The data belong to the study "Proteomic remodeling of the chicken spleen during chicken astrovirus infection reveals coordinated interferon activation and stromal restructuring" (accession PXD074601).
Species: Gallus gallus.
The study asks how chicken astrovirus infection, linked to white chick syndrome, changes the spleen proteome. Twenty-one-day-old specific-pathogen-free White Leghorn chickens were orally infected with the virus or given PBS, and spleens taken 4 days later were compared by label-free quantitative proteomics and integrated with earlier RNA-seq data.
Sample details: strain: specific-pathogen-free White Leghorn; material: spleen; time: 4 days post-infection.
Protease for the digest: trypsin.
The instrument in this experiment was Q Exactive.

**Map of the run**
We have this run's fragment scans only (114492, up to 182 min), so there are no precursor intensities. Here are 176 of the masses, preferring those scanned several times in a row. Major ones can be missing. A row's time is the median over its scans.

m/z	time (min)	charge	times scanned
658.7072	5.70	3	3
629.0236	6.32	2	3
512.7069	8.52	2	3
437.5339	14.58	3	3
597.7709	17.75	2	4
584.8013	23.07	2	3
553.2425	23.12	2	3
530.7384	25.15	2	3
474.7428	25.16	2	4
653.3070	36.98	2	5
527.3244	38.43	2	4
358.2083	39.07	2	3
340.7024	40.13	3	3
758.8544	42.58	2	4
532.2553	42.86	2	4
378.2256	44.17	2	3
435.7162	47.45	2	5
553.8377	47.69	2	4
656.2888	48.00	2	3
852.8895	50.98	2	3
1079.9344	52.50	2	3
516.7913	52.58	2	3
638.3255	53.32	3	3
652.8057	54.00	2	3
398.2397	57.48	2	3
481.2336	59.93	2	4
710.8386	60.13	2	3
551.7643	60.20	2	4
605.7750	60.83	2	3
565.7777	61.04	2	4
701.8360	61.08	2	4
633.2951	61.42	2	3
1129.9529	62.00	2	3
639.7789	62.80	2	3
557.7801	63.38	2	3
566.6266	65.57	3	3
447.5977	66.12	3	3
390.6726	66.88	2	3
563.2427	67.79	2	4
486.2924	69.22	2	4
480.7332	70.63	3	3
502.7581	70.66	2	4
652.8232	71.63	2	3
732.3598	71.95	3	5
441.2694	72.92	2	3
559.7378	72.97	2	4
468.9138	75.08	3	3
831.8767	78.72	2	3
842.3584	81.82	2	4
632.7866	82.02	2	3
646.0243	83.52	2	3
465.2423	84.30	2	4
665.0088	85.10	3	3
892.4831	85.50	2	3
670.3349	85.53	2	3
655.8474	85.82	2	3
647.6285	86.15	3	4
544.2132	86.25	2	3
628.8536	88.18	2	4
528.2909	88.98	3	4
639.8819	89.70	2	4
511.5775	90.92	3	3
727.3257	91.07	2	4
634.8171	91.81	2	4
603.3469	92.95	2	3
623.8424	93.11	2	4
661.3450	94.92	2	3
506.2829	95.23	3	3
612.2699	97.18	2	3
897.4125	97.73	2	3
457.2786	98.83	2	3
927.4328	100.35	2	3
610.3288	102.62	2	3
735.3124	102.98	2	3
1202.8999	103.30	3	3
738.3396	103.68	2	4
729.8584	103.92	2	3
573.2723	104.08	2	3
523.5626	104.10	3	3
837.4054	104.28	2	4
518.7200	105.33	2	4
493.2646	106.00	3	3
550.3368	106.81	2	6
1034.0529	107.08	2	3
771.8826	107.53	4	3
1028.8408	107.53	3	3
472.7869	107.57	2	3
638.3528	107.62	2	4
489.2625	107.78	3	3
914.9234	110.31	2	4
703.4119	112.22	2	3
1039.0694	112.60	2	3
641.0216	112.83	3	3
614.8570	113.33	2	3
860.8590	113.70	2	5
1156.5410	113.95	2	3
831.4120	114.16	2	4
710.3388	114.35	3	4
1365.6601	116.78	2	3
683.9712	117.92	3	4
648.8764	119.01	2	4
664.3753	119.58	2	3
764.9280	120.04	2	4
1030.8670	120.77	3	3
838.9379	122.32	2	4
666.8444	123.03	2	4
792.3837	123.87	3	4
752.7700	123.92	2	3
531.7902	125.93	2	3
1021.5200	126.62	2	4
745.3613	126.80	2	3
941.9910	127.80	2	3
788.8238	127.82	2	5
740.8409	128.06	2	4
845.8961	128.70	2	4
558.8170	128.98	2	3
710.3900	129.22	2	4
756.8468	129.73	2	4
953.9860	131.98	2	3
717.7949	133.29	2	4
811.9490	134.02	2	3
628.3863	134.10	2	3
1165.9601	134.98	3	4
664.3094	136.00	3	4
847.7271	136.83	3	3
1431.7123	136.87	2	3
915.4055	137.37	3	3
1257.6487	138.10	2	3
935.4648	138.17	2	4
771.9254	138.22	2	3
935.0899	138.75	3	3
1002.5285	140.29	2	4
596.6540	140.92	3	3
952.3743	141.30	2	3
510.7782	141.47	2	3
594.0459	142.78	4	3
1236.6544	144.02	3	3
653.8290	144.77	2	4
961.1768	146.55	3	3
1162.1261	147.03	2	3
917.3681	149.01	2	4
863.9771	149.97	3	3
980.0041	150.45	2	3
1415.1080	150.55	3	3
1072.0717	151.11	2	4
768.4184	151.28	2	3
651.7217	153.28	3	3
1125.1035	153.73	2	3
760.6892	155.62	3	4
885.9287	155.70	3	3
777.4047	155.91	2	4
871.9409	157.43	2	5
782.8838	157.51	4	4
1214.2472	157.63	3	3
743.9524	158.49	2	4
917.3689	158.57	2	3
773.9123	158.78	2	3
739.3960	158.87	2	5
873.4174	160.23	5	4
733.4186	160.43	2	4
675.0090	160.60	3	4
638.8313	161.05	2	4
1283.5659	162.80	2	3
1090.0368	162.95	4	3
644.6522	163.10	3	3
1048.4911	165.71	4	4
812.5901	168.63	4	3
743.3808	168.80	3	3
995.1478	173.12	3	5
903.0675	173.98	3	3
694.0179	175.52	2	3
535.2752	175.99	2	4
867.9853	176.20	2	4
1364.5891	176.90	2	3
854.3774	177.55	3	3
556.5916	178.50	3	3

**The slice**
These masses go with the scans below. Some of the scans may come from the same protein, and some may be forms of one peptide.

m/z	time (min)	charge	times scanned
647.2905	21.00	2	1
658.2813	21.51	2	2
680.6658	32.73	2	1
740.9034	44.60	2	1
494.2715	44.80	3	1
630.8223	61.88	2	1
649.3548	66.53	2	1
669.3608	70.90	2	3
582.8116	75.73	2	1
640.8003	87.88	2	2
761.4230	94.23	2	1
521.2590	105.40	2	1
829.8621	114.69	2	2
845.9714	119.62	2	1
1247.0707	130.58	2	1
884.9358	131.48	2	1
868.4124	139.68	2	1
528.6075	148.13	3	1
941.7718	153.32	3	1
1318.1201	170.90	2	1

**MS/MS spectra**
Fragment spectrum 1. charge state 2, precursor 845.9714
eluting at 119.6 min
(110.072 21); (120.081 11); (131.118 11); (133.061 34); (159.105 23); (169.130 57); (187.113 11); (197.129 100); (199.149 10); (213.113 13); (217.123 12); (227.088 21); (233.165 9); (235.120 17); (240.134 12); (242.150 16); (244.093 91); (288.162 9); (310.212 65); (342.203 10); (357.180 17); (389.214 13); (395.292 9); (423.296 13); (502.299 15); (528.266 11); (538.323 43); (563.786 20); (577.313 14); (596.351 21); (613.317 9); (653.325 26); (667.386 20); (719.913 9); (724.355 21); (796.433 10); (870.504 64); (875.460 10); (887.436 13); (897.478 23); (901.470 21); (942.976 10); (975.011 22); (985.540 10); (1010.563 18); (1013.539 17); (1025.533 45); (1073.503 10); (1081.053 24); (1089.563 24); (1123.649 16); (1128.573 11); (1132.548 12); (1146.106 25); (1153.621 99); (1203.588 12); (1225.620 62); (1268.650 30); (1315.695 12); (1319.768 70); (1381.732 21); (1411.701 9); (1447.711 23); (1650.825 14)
Peaks accounted for:
m/z 389.214: y4
m/z 502.299: y5
m/z 870.504: y9
m/z 985.540: y10
m/z 1153.621: y12
m/z 577.313: y12 2+
m/z 1268.650: y13
m/z 1381.732: y14
m/z 197.129: b2
m/z 310.212: b3
m/z 423.296: b4
m/z 538.323: b5
m/z 342.203: internal ILD
Possible peptides:
1. PVILDPADPTGILGQGK (99%)

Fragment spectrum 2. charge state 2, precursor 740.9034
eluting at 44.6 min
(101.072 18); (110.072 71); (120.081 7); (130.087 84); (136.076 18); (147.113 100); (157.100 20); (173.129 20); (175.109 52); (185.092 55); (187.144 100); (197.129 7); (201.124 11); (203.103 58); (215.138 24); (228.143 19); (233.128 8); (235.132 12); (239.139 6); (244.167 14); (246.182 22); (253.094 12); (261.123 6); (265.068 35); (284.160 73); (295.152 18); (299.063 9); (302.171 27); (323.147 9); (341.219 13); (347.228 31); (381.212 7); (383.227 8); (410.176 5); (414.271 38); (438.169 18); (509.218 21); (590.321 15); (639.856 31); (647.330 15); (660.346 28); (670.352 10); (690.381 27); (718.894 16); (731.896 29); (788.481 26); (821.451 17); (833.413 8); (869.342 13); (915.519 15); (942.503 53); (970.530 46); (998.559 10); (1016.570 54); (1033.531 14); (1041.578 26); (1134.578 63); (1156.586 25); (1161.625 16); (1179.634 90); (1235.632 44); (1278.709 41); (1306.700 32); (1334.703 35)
Peaks accounted for:
m/z 147.113: y1
m/z 246.182: y2
m/z 347.228: y3
m/z 915.519: y8
m/z 1016.570: y9
m/z 1179.634: y10
m/z 590.321: y10 2+
m/z 1278.709: y11
m/z 639.856: y11 2+
m/z 690.381: y12 2+
m/z 203.103: b2
m/z 302.171: b3
m/z 821.451: b7
m/z 1134.578: b10
m/z 1235.632: b11
m/z 1334.703: b12
m/z 130.087: y1-NH3
m/z 998.559: y9-H2O
m/z 1161.625: y10-H2O
m/z 185.092: b2-H2O
m/z 284.160: b3-H2O
m/z 175.109: a2
m/z 1306.700: a12
m/z 731.896: precursor-H2O 2+
m/z 173.129: internal TV-CO
m/z 201.124: internal TV
m/z 136.076: Y immonium
Possible peptides:
1. TTVYTVRPTDTVK (99%)

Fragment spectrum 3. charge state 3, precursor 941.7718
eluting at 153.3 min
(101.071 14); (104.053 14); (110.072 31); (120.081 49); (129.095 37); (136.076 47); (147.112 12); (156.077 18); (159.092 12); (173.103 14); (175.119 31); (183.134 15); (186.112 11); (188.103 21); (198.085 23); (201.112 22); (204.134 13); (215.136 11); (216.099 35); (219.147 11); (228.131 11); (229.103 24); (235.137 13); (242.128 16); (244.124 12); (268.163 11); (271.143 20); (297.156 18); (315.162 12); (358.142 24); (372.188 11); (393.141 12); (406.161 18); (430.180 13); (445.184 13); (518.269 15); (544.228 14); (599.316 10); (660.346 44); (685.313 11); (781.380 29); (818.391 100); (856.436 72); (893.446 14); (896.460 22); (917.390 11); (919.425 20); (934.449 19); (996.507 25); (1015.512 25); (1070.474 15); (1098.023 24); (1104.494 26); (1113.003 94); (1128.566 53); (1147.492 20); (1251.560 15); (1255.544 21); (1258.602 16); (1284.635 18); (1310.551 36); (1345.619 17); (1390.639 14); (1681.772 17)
Peaks accounted for:
m/z 147.112: y1
m/z 204.134: y2
m/z 781.380: y7
m/z 1128.566: y10
m/z 1390.639: y12
m/z 1681.772: y14
m/z 934.449: y15 2+
m/z 1113.003: y18 2+
m/z 216.099: b2
m/z 315.162: b3
m/z 372.188: b4
m/z 599.316: b6
m/z 1258.602: y11-NH3
m/z 1104.494: y18-NH3 2+
m/z 198.085: b2-H2O
m/z 297.156: b3-H2O
m/z 188.103: a2
m/z 358.142: internal PME
m/z 101.071: Q immonium
m/z 104.053: M immonium
m/z 110.072: H immonium
m/z 120.081: F immonium
m/z 136.076: Y immonium
m/z 159.092: W immonium
Possible peptides:
1. NTVGNIPMEWYQDFPHIGYDLEGK (90%)

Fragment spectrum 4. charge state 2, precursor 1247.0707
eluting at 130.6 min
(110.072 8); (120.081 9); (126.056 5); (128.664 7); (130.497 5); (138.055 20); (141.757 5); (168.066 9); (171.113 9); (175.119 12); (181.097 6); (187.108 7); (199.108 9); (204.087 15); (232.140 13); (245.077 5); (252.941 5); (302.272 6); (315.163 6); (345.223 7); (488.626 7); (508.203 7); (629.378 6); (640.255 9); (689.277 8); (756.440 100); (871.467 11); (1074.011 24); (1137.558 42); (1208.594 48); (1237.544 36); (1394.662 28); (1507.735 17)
Peaks accounted for:
m/z 175.119: y1
m/z 232.140: y2
m/z 345.223: y3
m/z 756.440: y7
m/z 871.467: y8
m/z 1137.558: y10
m/z 1208.594: y11
m/z 1394.662: y12
m/z 1074.011: y18 2+
m/z 245.077: b2
m/z 689.277: b6-H2O
m/z 1237.544: precursor-H2O 2+
m/z 171.113: internal LG
m/z 181.097: internal TP-H2O
m/z 199.108: internal TP
m/z 110.072: H immonium
Possible peptides:
1. EDTPTYYDLWAHEDPNSILGR at M+1 (99%)

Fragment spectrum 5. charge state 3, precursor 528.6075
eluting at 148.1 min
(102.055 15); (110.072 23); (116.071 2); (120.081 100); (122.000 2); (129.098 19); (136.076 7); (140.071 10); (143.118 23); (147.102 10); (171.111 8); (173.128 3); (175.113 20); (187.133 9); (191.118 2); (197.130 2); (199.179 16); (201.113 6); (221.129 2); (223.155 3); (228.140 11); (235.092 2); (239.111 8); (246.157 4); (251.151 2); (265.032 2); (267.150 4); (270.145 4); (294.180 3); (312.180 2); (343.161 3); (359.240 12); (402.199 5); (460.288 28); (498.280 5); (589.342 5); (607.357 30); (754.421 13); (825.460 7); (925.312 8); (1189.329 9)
Peaks accounted for:
m/z 246.157: y2
m/z 359.240: y3
m/z 460.288: y4
m/z 607.357: y5
m/z 754.421: y6
m/z 825.460: y7
m/z 402.199: b4
m/z 589.342: y5-H2O
m/z 270.145: b3-H2O
m/z 343.161: internal NVE
m/z 102.055: E immonium
m/z 120.081: F immonium
Possible peptides:
1. SSINVEEAFFTLAR (99%)

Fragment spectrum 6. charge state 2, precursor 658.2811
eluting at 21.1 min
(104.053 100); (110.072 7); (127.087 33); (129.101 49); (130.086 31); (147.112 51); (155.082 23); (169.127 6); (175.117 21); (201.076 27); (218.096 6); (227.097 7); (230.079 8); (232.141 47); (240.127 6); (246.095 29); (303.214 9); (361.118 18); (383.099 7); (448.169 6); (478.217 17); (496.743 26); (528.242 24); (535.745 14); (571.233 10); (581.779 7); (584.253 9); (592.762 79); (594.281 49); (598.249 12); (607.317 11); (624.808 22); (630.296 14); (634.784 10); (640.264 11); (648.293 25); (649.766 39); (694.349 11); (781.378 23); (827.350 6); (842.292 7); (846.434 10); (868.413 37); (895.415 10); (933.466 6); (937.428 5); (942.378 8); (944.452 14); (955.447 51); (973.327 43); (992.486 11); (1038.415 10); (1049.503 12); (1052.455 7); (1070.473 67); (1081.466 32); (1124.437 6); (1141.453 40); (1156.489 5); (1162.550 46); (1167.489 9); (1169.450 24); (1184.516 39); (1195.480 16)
Peaks accounted for: -
Possible peptides: not identified

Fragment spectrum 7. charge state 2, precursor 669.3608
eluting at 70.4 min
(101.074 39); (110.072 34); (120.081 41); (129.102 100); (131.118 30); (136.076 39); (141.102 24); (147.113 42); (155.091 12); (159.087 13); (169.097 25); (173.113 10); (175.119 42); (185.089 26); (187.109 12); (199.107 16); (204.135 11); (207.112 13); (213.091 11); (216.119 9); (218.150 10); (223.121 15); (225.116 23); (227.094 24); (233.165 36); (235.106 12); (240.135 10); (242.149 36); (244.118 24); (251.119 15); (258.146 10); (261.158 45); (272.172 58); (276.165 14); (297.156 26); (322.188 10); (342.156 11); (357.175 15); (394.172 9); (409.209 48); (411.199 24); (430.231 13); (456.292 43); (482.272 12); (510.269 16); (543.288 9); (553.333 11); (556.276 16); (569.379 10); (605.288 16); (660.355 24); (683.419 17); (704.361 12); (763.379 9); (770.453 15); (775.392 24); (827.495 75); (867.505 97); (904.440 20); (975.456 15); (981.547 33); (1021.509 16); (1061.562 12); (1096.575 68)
Peaks accounted for:
m/z 175.119: y1
m/z 456.292: y4
m/z 569.379: y5
m/z 683.419: y6
m/z 770.453: y7
m/z 867.505: y8
m/z 981.547: y9
m/z 1096.575: y10
m/z 242.149: b2
m/z 357.175: b3
m/z 482.272: y9-H2O 2+
m/z 660.355: precursor-H2O 2+
Possible peptides:
1. LQDNPSNLPALR (99%)

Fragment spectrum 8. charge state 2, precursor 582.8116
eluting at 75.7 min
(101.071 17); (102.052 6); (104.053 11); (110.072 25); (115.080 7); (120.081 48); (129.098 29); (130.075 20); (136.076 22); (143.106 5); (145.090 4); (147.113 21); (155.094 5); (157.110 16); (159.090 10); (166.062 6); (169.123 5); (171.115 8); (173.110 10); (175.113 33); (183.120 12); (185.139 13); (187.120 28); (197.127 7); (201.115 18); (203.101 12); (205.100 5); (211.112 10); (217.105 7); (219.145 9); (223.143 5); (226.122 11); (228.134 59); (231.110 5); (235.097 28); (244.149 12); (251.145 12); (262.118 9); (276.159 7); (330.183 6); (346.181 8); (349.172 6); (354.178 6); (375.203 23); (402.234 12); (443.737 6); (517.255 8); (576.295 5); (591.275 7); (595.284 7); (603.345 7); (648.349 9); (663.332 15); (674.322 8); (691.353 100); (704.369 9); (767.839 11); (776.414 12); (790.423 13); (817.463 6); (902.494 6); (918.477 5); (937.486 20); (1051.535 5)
Peaks accounted for:
m/z 691.353: y5
m/z 346.181: y5 2+
m/z 790.423: y6
m/z 937.486: y7
m/z 1051.535: y8
m/z 228.134: b2
m/z 375.203: b3
m/z 157.110: y1-H2O
m/z 674.322: y5-NH3
m/z 354.178: internal PQQ
m/z 101.071: Q immonium
m/z 120.081: F immonium
m/z 136.076: Y immonium
Possible peptides:
1. LNFVPQQYR (98%)

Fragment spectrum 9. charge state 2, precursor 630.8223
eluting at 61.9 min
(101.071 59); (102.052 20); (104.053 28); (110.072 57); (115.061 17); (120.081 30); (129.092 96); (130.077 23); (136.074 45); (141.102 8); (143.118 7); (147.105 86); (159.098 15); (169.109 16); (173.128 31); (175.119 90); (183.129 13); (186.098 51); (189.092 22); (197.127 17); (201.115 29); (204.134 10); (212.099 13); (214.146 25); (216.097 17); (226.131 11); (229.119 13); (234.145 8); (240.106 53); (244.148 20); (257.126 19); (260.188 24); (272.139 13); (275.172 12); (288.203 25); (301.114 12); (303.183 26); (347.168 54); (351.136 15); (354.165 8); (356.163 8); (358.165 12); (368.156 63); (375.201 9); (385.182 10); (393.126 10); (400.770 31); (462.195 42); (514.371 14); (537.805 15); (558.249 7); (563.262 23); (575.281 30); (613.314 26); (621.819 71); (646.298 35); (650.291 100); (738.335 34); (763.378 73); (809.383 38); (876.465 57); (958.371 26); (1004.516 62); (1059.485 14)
Peaks accounted for:
m/z 175.119: y1
m/z 375.201: y3
m/z 563.262: y5
m/z 650.291: y6
m/z 763.378: y7
m/z 876.465: y8
m/z 1004.516: y9
m/z 257.126: b2
m/z 385.182: b3
m/z 358.165: y3-NH3
m/z 368.156: b3-NH3
m/z 101.071: a1
m/z 621.819: precursor-H2O 2+
m/z 104.053: M immonium
Possible peptides:
1. QQQLLSGMAER (99%)

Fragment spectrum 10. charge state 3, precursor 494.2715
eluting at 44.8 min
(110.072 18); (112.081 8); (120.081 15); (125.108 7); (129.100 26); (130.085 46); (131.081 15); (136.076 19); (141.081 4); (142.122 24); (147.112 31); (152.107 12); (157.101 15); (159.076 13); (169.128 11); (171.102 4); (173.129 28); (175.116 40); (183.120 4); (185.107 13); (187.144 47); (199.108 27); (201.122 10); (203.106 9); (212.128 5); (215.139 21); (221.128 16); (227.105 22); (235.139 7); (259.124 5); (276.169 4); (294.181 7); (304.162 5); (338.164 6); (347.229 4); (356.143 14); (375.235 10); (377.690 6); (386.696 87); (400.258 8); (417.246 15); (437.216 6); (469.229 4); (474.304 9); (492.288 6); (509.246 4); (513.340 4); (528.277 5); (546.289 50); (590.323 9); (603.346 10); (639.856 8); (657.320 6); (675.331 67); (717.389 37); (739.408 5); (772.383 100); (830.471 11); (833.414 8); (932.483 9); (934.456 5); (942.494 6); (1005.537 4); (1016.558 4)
The same neutral mass as scan 2, in a different charge state and at about the same time. The peaks in common include that scan's b2, y1, y3, y9, y10 2+ and y11 2+.
Peaks accounted for:
m/z 147.112: y1
m/z 347.229: y3
m/z 1016.558: y9
m/z 590.323: y10 2+
m/z 639.856: y11 2+
m/z 203.106: b2
m/z 130.085: y1-NH3
m/z 136.076: Y immonium
Possible peptides:
1. TTVYTVRPTDTVK (90%)
Probably mixed in: SAINEVVTR (2+, m/z 494.77): b2 159.076, y2 276.169, y3 375.235, y4 474.304, y5 603.346, y6 717.389, y7 830.471

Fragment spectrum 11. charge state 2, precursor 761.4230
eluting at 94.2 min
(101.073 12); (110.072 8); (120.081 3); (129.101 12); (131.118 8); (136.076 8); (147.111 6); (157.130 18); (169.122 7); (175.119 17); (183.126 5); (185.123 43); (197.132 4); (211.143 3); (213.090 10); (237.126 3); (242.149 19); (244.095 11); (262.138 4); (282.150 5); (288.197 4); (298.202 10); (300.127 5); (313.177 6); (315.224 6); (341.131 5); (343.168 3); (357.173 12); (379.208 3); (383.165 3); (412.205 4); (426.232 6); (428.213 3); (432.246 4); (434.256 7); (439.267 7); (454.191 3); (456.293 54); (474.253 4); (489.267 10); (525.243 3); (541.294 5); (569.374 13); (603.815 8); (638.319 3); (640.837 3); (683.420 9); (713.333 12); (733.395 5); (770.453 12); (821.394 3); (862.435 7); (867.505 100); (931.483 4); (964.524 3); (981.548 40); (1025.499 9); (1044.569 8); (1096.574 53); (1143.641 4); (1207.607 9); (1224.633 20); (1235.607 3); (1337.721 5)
Compared with scan 7, this peptide measures about 184.12 Da heavier. The peaks in common include that scan's y1, y4, y5, y6, y7, y8, y9 and y10. Shifted by that mass: that scan's b3 to 541.294 (b5 here).
Peaks accounted for:
m/z 175.119: y1
m/z 456.293: y4
m/z 569.374: y5
m/z 683.420: y6
m/z 770.453: y7
m/z 867.505: y8
m/z 434.256: y8 2+
m/z 981.548: y9
m/z 1096.574: y10
m/z 1224.633: y11
m/z 1337.721: y12
m/z 541.294: b5
m/z 439.267: y4-NH3
m/z 964.524: y9-NH3
m/z 1207.607: y11-NH3
m/z 603.815: y11-H2O 2+
m/z 638.319: b6-NH3
m/z 211.143: internal LP
m/z 242.149: internal LQ
m/z 244.095: internal QD
m/z 428.213: internal ALQD
Possible peptides:
1. LALQDNPSNLPALR (99%)

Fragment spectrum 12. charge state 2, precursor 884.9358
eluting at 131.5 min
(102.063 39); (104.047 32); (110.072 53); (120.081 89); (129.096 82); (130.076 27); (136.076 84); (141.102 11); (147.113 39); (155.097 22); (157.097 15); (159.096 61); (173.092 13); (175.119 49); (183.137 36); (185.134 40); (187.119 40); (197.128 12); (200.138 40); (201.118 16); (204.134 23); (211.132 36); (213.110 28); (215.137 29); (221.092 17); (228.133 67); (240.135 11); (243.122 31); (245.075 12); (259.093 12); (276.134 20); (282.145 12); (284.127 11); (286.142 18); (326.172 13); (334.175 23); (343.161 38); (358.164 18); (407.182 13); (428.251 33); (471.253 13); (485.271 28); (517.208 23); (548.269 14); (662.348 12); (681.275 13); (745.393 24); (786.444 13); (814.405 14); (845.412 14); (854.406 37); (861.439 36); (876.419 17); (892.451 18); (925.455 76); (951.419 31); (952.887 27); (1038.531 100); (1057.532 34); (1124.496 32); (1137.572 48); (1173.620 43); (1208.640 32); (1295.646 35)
Peaks accounted for:
m/z 175.119: y1
m/z 854.406: y7
m/z 925.455: y8
m/z 1038.531: y9
m/z 1208.640: y11
m/z 228.133: b2
m/z 343.161: b3
m/z 200.138: a2
m/z 876.419: precursor-NH3 2+
m/z 110.072: H immonium
Possible peptides:
1. NLDMSAVLAEINHADR (99%)

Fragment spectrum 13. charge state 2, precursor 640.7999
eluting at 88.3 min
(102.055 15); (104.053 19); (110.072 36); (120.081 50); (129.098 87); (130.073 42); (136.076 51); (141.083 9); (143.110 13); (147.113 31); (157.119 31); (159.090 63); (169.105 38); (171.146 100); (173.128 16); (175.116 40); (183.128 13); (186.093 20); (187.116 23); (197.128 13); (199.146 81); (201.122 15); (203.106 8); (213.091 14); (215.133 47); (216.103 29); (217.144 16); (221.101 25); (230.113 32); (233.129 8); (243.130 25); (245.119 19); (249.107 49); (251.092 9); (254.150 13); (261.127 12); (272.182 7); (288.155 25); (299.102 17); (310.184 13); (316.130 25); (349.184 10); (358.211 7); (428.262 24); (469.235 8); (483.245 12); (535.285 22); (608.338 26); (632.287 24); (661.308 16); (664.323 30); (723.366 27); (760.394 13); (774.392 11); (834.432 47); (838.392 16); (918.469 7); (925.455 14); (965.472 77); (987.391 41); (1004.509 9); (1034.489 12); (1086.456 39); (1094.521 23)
Peaks accounted for:
m/z 175.116: y1
m/z 349.184: y3
m/z 535.285: y5
m/z 664.323: y6
m/z 834.432: y8
m/z 965.472: y9
m/z 483.245: y9 2+
m/z 1094.521: y10
m/z 316.130: b2
m/z 760.394: y7-NH3
m/z 632.287: precursor-NH3 2+
m/z 102.055: E immonium
m/z 104.053: M immonium
m/z 159.090: W immonium
Possible peptides:
1. WEMGLESVSSR (99%)

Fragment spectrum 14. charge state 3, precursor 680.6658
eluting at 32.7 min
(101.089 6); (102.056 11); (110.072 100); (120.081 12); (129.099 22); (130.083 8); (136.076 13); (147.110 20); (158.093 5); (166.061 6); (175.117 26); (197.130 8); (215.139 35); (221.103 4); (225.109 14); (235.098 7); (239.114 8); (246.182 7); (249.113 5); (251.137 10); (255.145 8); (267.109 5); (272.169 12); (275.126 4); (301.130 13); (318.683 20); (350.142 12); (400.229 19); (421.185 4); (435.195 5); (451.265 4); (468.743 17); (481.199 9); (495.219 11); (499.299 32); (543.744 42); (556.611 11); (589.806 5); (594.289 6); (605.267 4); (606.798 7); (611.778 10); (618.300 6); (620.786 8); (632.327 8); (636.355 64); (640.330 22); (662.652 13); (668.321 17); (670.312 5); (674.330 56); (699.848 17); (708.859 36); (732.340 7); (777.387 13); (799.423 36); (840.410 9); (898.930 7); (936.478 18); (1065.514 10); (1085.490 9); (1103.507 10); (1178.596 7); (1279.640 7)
Peaks accounted for:
m/z 175.117: y1
m/z 272.169: y2
m/z 400.229: y3
m/z 499.299: y4
m/z 636.355: y5
m/z 318.683: y5 2+
m/z 799.423: y6
m/z 936.478: y7
m/z 468.743: y7 2+
m/z 1065.514: y8
m/z 1178.596: y9
m/z 589.806: y9 2+
m/z 1279.640: y10
m/z 640.330: y10 2+
m/z 708.859: y11 2+
m/z 777.387: y12 2+
m/z 556.611: y13 3+
m/z 898.930: y14 2+
m/z 1103.507: b9
m/z 620.786: b10 2+
m/z 158.093: y1-NH3
m/z 255.145: y2-NH3
m/z 699.848: y11-H2O 2+
m/z 605.267: b5-H2O
m/z 1085.490: b9-H2O
m/z 543.744: b9-NH3 2+
m/z 611.778: b10-H2O 2+
m/z 102.056: a1
m/z 215.139: a2
m/z 674.330: precursor-H2O 3+
m/z 221.103: internal HT-H2O
m/z 239.114: internal HT
m/z 267.109: internal EH
m/z 275.126: internal HH
m/z 301.130: internal HY
m/z 110.072: H immonium
m/z 136.076: Y immonium
Possible peptides:
1. ELENHHTLEHYHVQPR at M+1 (99%)

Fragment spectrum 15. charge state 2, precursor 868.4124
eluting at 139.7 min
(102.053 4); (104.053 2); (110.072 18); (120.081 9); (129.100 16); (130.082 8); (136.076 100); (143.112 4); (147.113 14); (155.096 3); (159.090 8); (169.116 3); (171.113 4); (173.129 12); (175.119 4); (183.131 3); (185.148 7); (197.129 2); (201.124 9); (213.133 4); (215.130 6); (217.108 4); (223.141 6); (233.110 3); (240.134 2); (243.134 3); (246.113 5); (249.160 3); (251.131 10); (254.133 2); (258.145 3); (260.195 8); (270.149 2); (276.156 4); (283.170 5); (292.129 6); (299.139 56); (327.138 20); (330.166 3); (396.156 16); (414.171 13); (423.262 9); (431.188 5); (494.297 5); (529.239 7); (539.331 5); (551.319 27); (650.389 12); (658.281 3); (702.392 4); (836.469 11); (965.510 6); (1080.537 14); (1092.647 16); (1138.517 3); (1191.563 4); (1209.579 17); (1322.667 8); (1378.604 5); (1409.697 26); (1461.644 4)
Peaks accounted for:
m/z 147.113: y1
m/z 260.195: y2
m/z 423.262: y3
m/z 494.297: y4
m/z 551.319: y5
m/z 650.389: y6
m/z 836.469: y7
m/z 965.510: y8
m/z 1080.537: y9
m/z 1209.579: y10
m/z 1322.667: y11
m/z 1409.697: y12
m/z 327.138: b2
m/z 414.171: b3
m/z 1191.563: y10-H2O
m/z 396.156: b3-H2O
m/z 299.139: a2
m/z 173.129: internal SL-CO
m/z 201.124: internal SL
m/z 243.134: internal LE
m/z 292.129: internal GAY
m/z 330.166: internal SLE
m/z 136.076: Y immonium
m/z 159.090: W immonium
Possible peptides:
1. YYSLEDEWVGAYLK (99%)

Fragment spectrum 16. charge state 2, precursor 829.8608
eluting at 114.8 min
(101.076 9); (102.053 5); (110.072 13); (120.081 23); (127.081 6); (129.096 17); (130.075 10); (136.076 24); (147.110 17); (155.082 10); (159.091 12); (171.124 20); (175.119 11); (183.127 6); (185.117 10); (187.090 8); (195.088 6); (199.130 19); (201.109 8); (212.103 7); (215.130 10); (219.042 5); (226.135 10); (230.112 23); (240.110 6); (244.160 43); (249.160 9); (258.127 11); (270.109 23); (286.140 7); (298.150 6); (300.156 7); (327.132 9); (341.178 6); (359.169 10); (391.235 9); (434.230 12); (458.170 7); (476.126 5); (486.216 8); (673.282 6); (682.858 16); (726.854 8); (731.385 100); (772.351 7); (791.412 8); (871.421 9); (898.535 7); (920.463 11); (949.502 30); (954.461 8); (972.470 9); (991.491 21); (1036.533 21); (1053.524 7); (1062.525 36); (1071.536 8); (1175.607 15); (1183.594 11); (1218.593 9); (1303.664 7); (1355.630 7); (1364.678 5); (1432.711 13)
Peaks accounted for:
m/z 949.502: y8
m/z 1036.533: y9
m/z 1183.594: y10
m/z 1355.630: y12
m/z 726.854: y13 2+
m/z 476.126: b5
m/z 120.081: F immonium
Possible peptides:
1. C[Methylthio]GPGDFSPSFTELQK (90%)

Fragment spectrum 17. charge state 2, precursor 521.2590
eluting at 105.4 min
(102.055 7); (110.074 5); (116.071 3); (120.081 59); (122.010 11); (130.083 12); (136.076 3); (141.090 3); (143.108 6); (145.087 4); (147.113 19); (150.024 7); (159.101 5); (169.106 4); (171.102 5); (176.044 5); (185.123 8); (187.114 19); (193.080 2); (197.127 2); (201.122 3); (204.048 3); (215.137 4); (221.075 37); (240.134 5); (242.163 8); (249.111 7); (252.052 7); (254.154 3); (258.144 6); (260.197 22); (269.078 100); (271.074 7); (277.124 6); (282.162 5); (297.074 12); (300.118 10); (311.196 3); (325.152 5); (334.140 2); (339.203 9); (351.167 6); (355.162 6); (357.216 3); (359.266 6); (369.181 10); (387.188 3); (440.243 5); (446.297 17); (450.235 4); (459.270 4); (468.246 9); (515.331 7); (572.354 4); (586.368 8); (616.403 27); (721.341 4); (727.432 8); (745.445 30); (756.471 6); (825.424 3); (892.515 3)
Peaks accounted for:
m/z 147.113: y1
m/z 260.197: y2
m/z 359.266: y3
m/z 446.297: y4
m/z 616.403: y6
m/z 745.445: y7
m/z 892.515: y8
m/z 297.074: b2
m/z 215.137: y4-NH3 2+
m/z 727.432: y7-H2O
m/z 122.010: a1
m/z 269.078: a2
m/z 201.122: internal IS
m/z 240.134: internal GIS-H2O
m/z 258.144: internal GIS
m/z 334.140: internal FEG
m/z 357.216: internal GISV
m/z 387.188: internal EGIS
m/z 102.055: E immonium
m/z 120.081: F immonium
Possible peptides:
1. C[Methylthio]FEGISVLK (99%)

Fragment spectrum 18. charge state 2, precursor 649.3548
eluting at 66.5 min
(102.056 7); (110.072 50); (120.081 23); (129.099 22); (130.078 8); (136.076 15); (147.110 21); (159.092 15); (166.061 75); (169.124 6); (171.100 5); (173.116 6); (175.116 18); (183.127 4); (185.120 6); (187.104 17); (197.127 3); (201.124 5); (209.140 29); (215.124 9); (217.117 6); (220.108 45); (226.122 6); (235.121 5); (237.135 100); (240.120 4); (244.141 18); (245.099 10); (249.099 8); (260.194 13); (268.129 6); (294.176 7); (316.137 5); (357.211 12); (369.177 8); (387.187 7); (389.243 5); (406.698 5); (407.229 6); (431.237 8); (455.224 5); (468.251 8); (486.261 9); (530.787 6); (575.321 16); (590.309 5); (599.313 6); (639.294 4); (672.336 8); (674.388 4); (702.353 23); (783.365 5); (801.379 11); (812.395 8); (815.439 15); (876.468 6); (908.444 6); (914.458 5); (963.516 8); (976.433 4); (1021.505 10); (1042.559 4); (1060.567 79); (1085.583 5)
Peaks accounted for:
m/z 147.110: y1
m/z 260.194: y2
m/z 389.243: y3
m/z 575.321: y4
m/z 674.388: y5
m/z 876.468: y7
m/z 963.516: y8
m/z 1060.567: y9
m/z 530.787: y9 2+
m/z 599.313: y10 2+
m/z 237.135: b2
m/z 908.444: b8
m/z 1042.559: y9-H2O
m/z 590.309: y10-H2O 2+
m/z 209.140: a2
m/z 201.124: internal TV
m/z 235.121: internal HP
m/z 387.187: internal PSTT
m/z 672.336: internal PSTTVW
m/z 102.056: E immonium
m/z 110.072: H immonium
m/z 159.092: W immonium
Possible peptides:
1. VHPSTTVWELK at M+1 (99%)

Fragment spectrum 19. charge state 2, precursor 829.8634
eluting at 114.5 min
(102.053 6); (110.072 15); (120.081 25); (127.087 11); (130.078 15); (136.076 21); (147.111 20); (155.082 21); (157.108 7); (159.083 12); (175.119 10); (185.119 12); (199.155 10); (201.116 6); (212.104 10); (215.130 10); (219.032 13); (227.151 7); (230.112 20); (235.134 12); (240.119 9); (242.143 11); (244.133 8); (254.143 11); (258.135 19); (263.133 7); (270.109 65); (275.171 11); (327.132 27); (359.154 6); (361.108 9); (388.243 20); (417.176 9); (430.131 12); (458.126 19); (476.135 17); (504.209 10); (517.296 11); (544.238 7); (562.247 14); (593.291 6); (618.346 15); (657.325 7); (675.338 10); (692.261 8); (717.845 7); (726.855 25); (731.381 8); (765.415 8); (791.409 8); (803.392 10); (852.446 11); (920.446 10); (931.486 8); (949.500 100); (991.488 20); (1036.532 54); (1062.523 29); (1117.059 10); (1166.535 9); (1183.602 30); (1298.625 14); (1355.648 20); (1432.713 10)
Same precursor as scan 16 and at about the same time. Recurring here: that scan's y8, y9, y10, y12 and y13 2+.
Peaks accounted for:
m/z 147.111: y1
m/z 275.171: y2
m/z 517.296: y4
m/z 618.346: y5
m/z 765.415: y6
m/z 852.446: y7
m/z 949.500: y8
m/z 1036.532: y9
m/z 1183.602: y10
m/z 1298.625: y11
m/z 1355.648: y12
m/z 726.855: y13 2+
m/z 931.486: y8-H2O
m/z 717.845: y13-H2O 2+
m/z 212.104: internal GPG
m/z 270.109: internal PGD
m/z 327.132: internal GPGD
m/z 417.176: internal PGDF
m/z 504.209: internal PGDFS
m/z 562.247: internal PSFTE
m/z 675.338: internal PSFTEL
m/z 102.053: E immonium
m/z 120.081: F immonium
Possible peptides:
1. C[Methylthio]GPGDFSPSFTELQK (99%)

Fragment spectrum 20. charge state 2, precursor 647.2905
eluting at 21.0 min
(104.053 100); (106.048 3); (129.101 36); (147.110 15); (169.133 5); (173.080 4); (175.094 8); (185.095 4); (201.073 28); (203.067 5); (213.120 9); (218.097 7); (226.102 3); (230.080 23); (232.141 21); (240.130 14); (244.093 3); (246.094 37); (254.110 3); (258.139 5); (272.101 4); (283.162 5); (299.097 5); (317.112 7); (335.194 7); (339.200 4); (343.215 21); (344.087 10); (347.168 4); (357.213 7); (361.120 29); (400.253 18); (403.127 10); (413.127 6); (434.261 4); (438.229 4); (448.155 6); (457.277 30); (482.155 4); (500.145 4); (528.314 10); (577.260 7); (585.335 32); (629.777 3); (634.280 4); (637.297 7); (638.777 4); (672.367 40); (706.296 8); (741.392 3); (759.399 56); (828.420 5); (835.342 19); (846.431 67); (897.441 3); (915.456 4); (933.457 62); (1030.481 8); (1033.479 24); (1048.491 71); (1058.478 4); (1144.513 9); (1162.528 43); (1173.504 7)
Peaks accounted for:
m/z 147.110: y1
m/z 400.253: y4
m/z 457.277: y5
m/z 528.314: y6
m/z 585.335: y7
m/z 672.367: y8
m/z 759.399: y9
m/z 846.431: y10
m/z 933.457: y11
m/z 1048.491: y12
m/z 1162.528: y13
m/z 246.094: b2
m/z 361.120: b3
m/z 448.155: b4
m/z 129.101: y1-H2O
m/z 741.392: y9-H2O
m/z 828.420: y10-H2O
m/z 915.456: y11-H2O
m/z 1030.481: y12-H2O
m/z 1144.513: y13-H2O
m/z 344.087: b3-NH3
m/z 218.097: a2
m/z 638.777: precursor-NH3 2+
m/z 203.067: internal DS
m/z 104.053: M immonium
Possible peptides:
1. MNDSSSSGAGGPVK (99%)

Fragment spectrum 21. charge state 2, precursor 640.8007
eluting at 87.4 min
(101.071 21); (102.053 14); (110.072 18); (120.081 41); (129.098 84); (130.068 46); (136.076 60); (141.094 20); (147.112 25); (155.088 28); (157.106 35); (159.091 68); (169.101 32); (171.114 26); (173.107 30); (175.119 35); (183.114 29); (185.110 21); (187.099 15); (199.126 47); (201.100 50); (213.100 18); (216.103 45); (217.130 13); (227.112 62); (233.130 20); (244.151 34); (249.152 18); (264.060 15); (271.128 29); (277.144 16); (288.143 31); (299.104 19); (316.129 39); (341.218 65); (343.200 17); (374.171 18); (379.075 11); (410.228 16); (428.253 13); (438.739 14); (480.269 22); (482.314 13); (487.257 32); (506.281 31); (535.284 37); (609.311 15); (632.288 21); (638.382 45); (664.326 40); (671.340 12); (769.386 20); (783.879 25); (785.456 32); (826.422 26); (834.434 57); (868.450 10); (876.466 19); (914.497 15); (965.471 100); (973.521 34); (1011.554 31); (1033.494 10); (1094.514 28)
The same precursor as scan 13. The peaks in common include that scan's b2, y1, y5, y6, y8, y9 and y10.
Peaks accounted for:
m/z 175.119: y1
m/z 535.284: y5
m/z 664.326: y6
m/z 834.434: y8
m/z 965.471: y9
m/z 1094.514: y10
m/z 316.129: b2
m/z 632.288: precursor-NH3 2+
m/z 102.053: E immonium
m/z 159.091: W immonium
Possible peptides:
1. WEMGLESVSSR (99%)

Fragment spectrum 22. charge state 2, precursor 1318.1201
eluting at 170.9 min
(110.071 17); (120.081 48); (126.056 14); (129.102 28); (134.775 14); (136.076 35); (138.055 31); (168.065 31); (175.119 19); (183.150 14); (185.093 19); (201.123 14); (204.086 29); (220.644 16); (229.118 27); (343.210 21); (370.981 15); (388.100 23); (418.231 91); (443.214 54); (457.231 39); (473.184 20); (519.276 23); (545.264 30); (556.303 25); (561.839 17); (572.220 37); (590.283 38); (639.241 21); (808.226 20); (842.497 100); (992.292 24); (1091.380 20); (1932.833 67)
Peaks accounted for:
m/z 418.231: y4
m/z 519.276: y5
m/z 842.497: y8
m/z 443.214: b4
m/z 556.303: b5
m/z 129.102: y1-H2O
m/z 457.231: internal DIDL
m/z 120.081: F immonium
Possible peptides:
1. VDIDLFPSPDMEC[Methylthio]ADVPLLTPSSK (60%)
2. other (40%)

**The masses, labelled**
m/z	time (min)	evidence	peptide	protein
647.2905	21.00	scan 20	MNDSSSSGAGGPVK	RAB8B
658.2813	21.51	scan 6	unknown	-
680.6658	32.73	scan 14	ELENHHTLEHYHVQPR at M+1	OASL
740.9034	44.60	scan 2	TTVYTVRPTDTVK	OASL
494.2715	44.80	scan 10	TTVYTVRPTDTVK	OASL
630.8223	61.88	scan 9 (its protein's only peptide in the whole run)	QQQLLSGMAER	FNBP4 (rests on one peptide)
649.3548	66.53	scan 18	VHPSTTVWELK at M+1	OASL
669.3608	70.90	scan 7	LQDNPSNLPALR	OASL
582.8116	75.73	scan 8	LNFVPQQYR	BOP1
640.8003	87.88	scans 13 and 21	WEMGLESVSSR	OASL
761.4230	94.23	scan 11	LALQDNPSNLPALR	OASL
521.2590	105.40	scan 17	C[Methylthio]FEGISVLK	OASL
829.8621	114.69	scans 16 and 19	C[Methylthio]GPGDFSPSFTELQK	OASL
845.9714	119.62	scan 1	PVILDPADPTGILGQGK	OASL
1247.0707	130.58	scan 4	EDTPTYYDLWAHEDPNSILGR at M+1	BOP1
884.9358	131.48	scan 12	NLDMSAVLAEINHADR	NRBP1
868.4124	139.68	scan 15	YYSLEDEWVGAYLK	OASL
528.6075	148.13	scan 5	SSINVEEAFFTLAR	RAB8B
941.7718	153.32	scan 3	NTVGNIPMEWYQDFPHIGYDLEGK	BOP1
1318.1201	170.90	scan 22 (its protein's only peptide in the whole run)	VDIDLFPSPDMEC[Methylthio]ADVPLLTPSSK (uncertain)	ETS1, if the peptide is right (rests on one peptide)

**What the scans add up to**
- Scans 1, 2, 7, 10, 11, 13, 14, 15, 16, 17, 18, 19 and 21: 10 peptides of 2'-5' oligoadenylate synthase (OASL, A0A8V1A4X0). These scans cover residues 7-17, 52-60, 183-197, 280-293, 301-317, 366-376, 392-405, 441-453 and 478-493 of its 516 residues.
- Scans 3, 4 and 8: 3 peptides of Ribosome biogenesis protein BOP1 (BOP1, A0A8V0XXH1). These scans cover residues 214-237, 355-375 and 420-428 of its 826 residues.
- Scans 5 and 20: 2 peptides of small monomeric GTPase (RAB8B, A0A8V0ZXW3). These scans cover residues 191-204 and 214-227 of its 244 residues.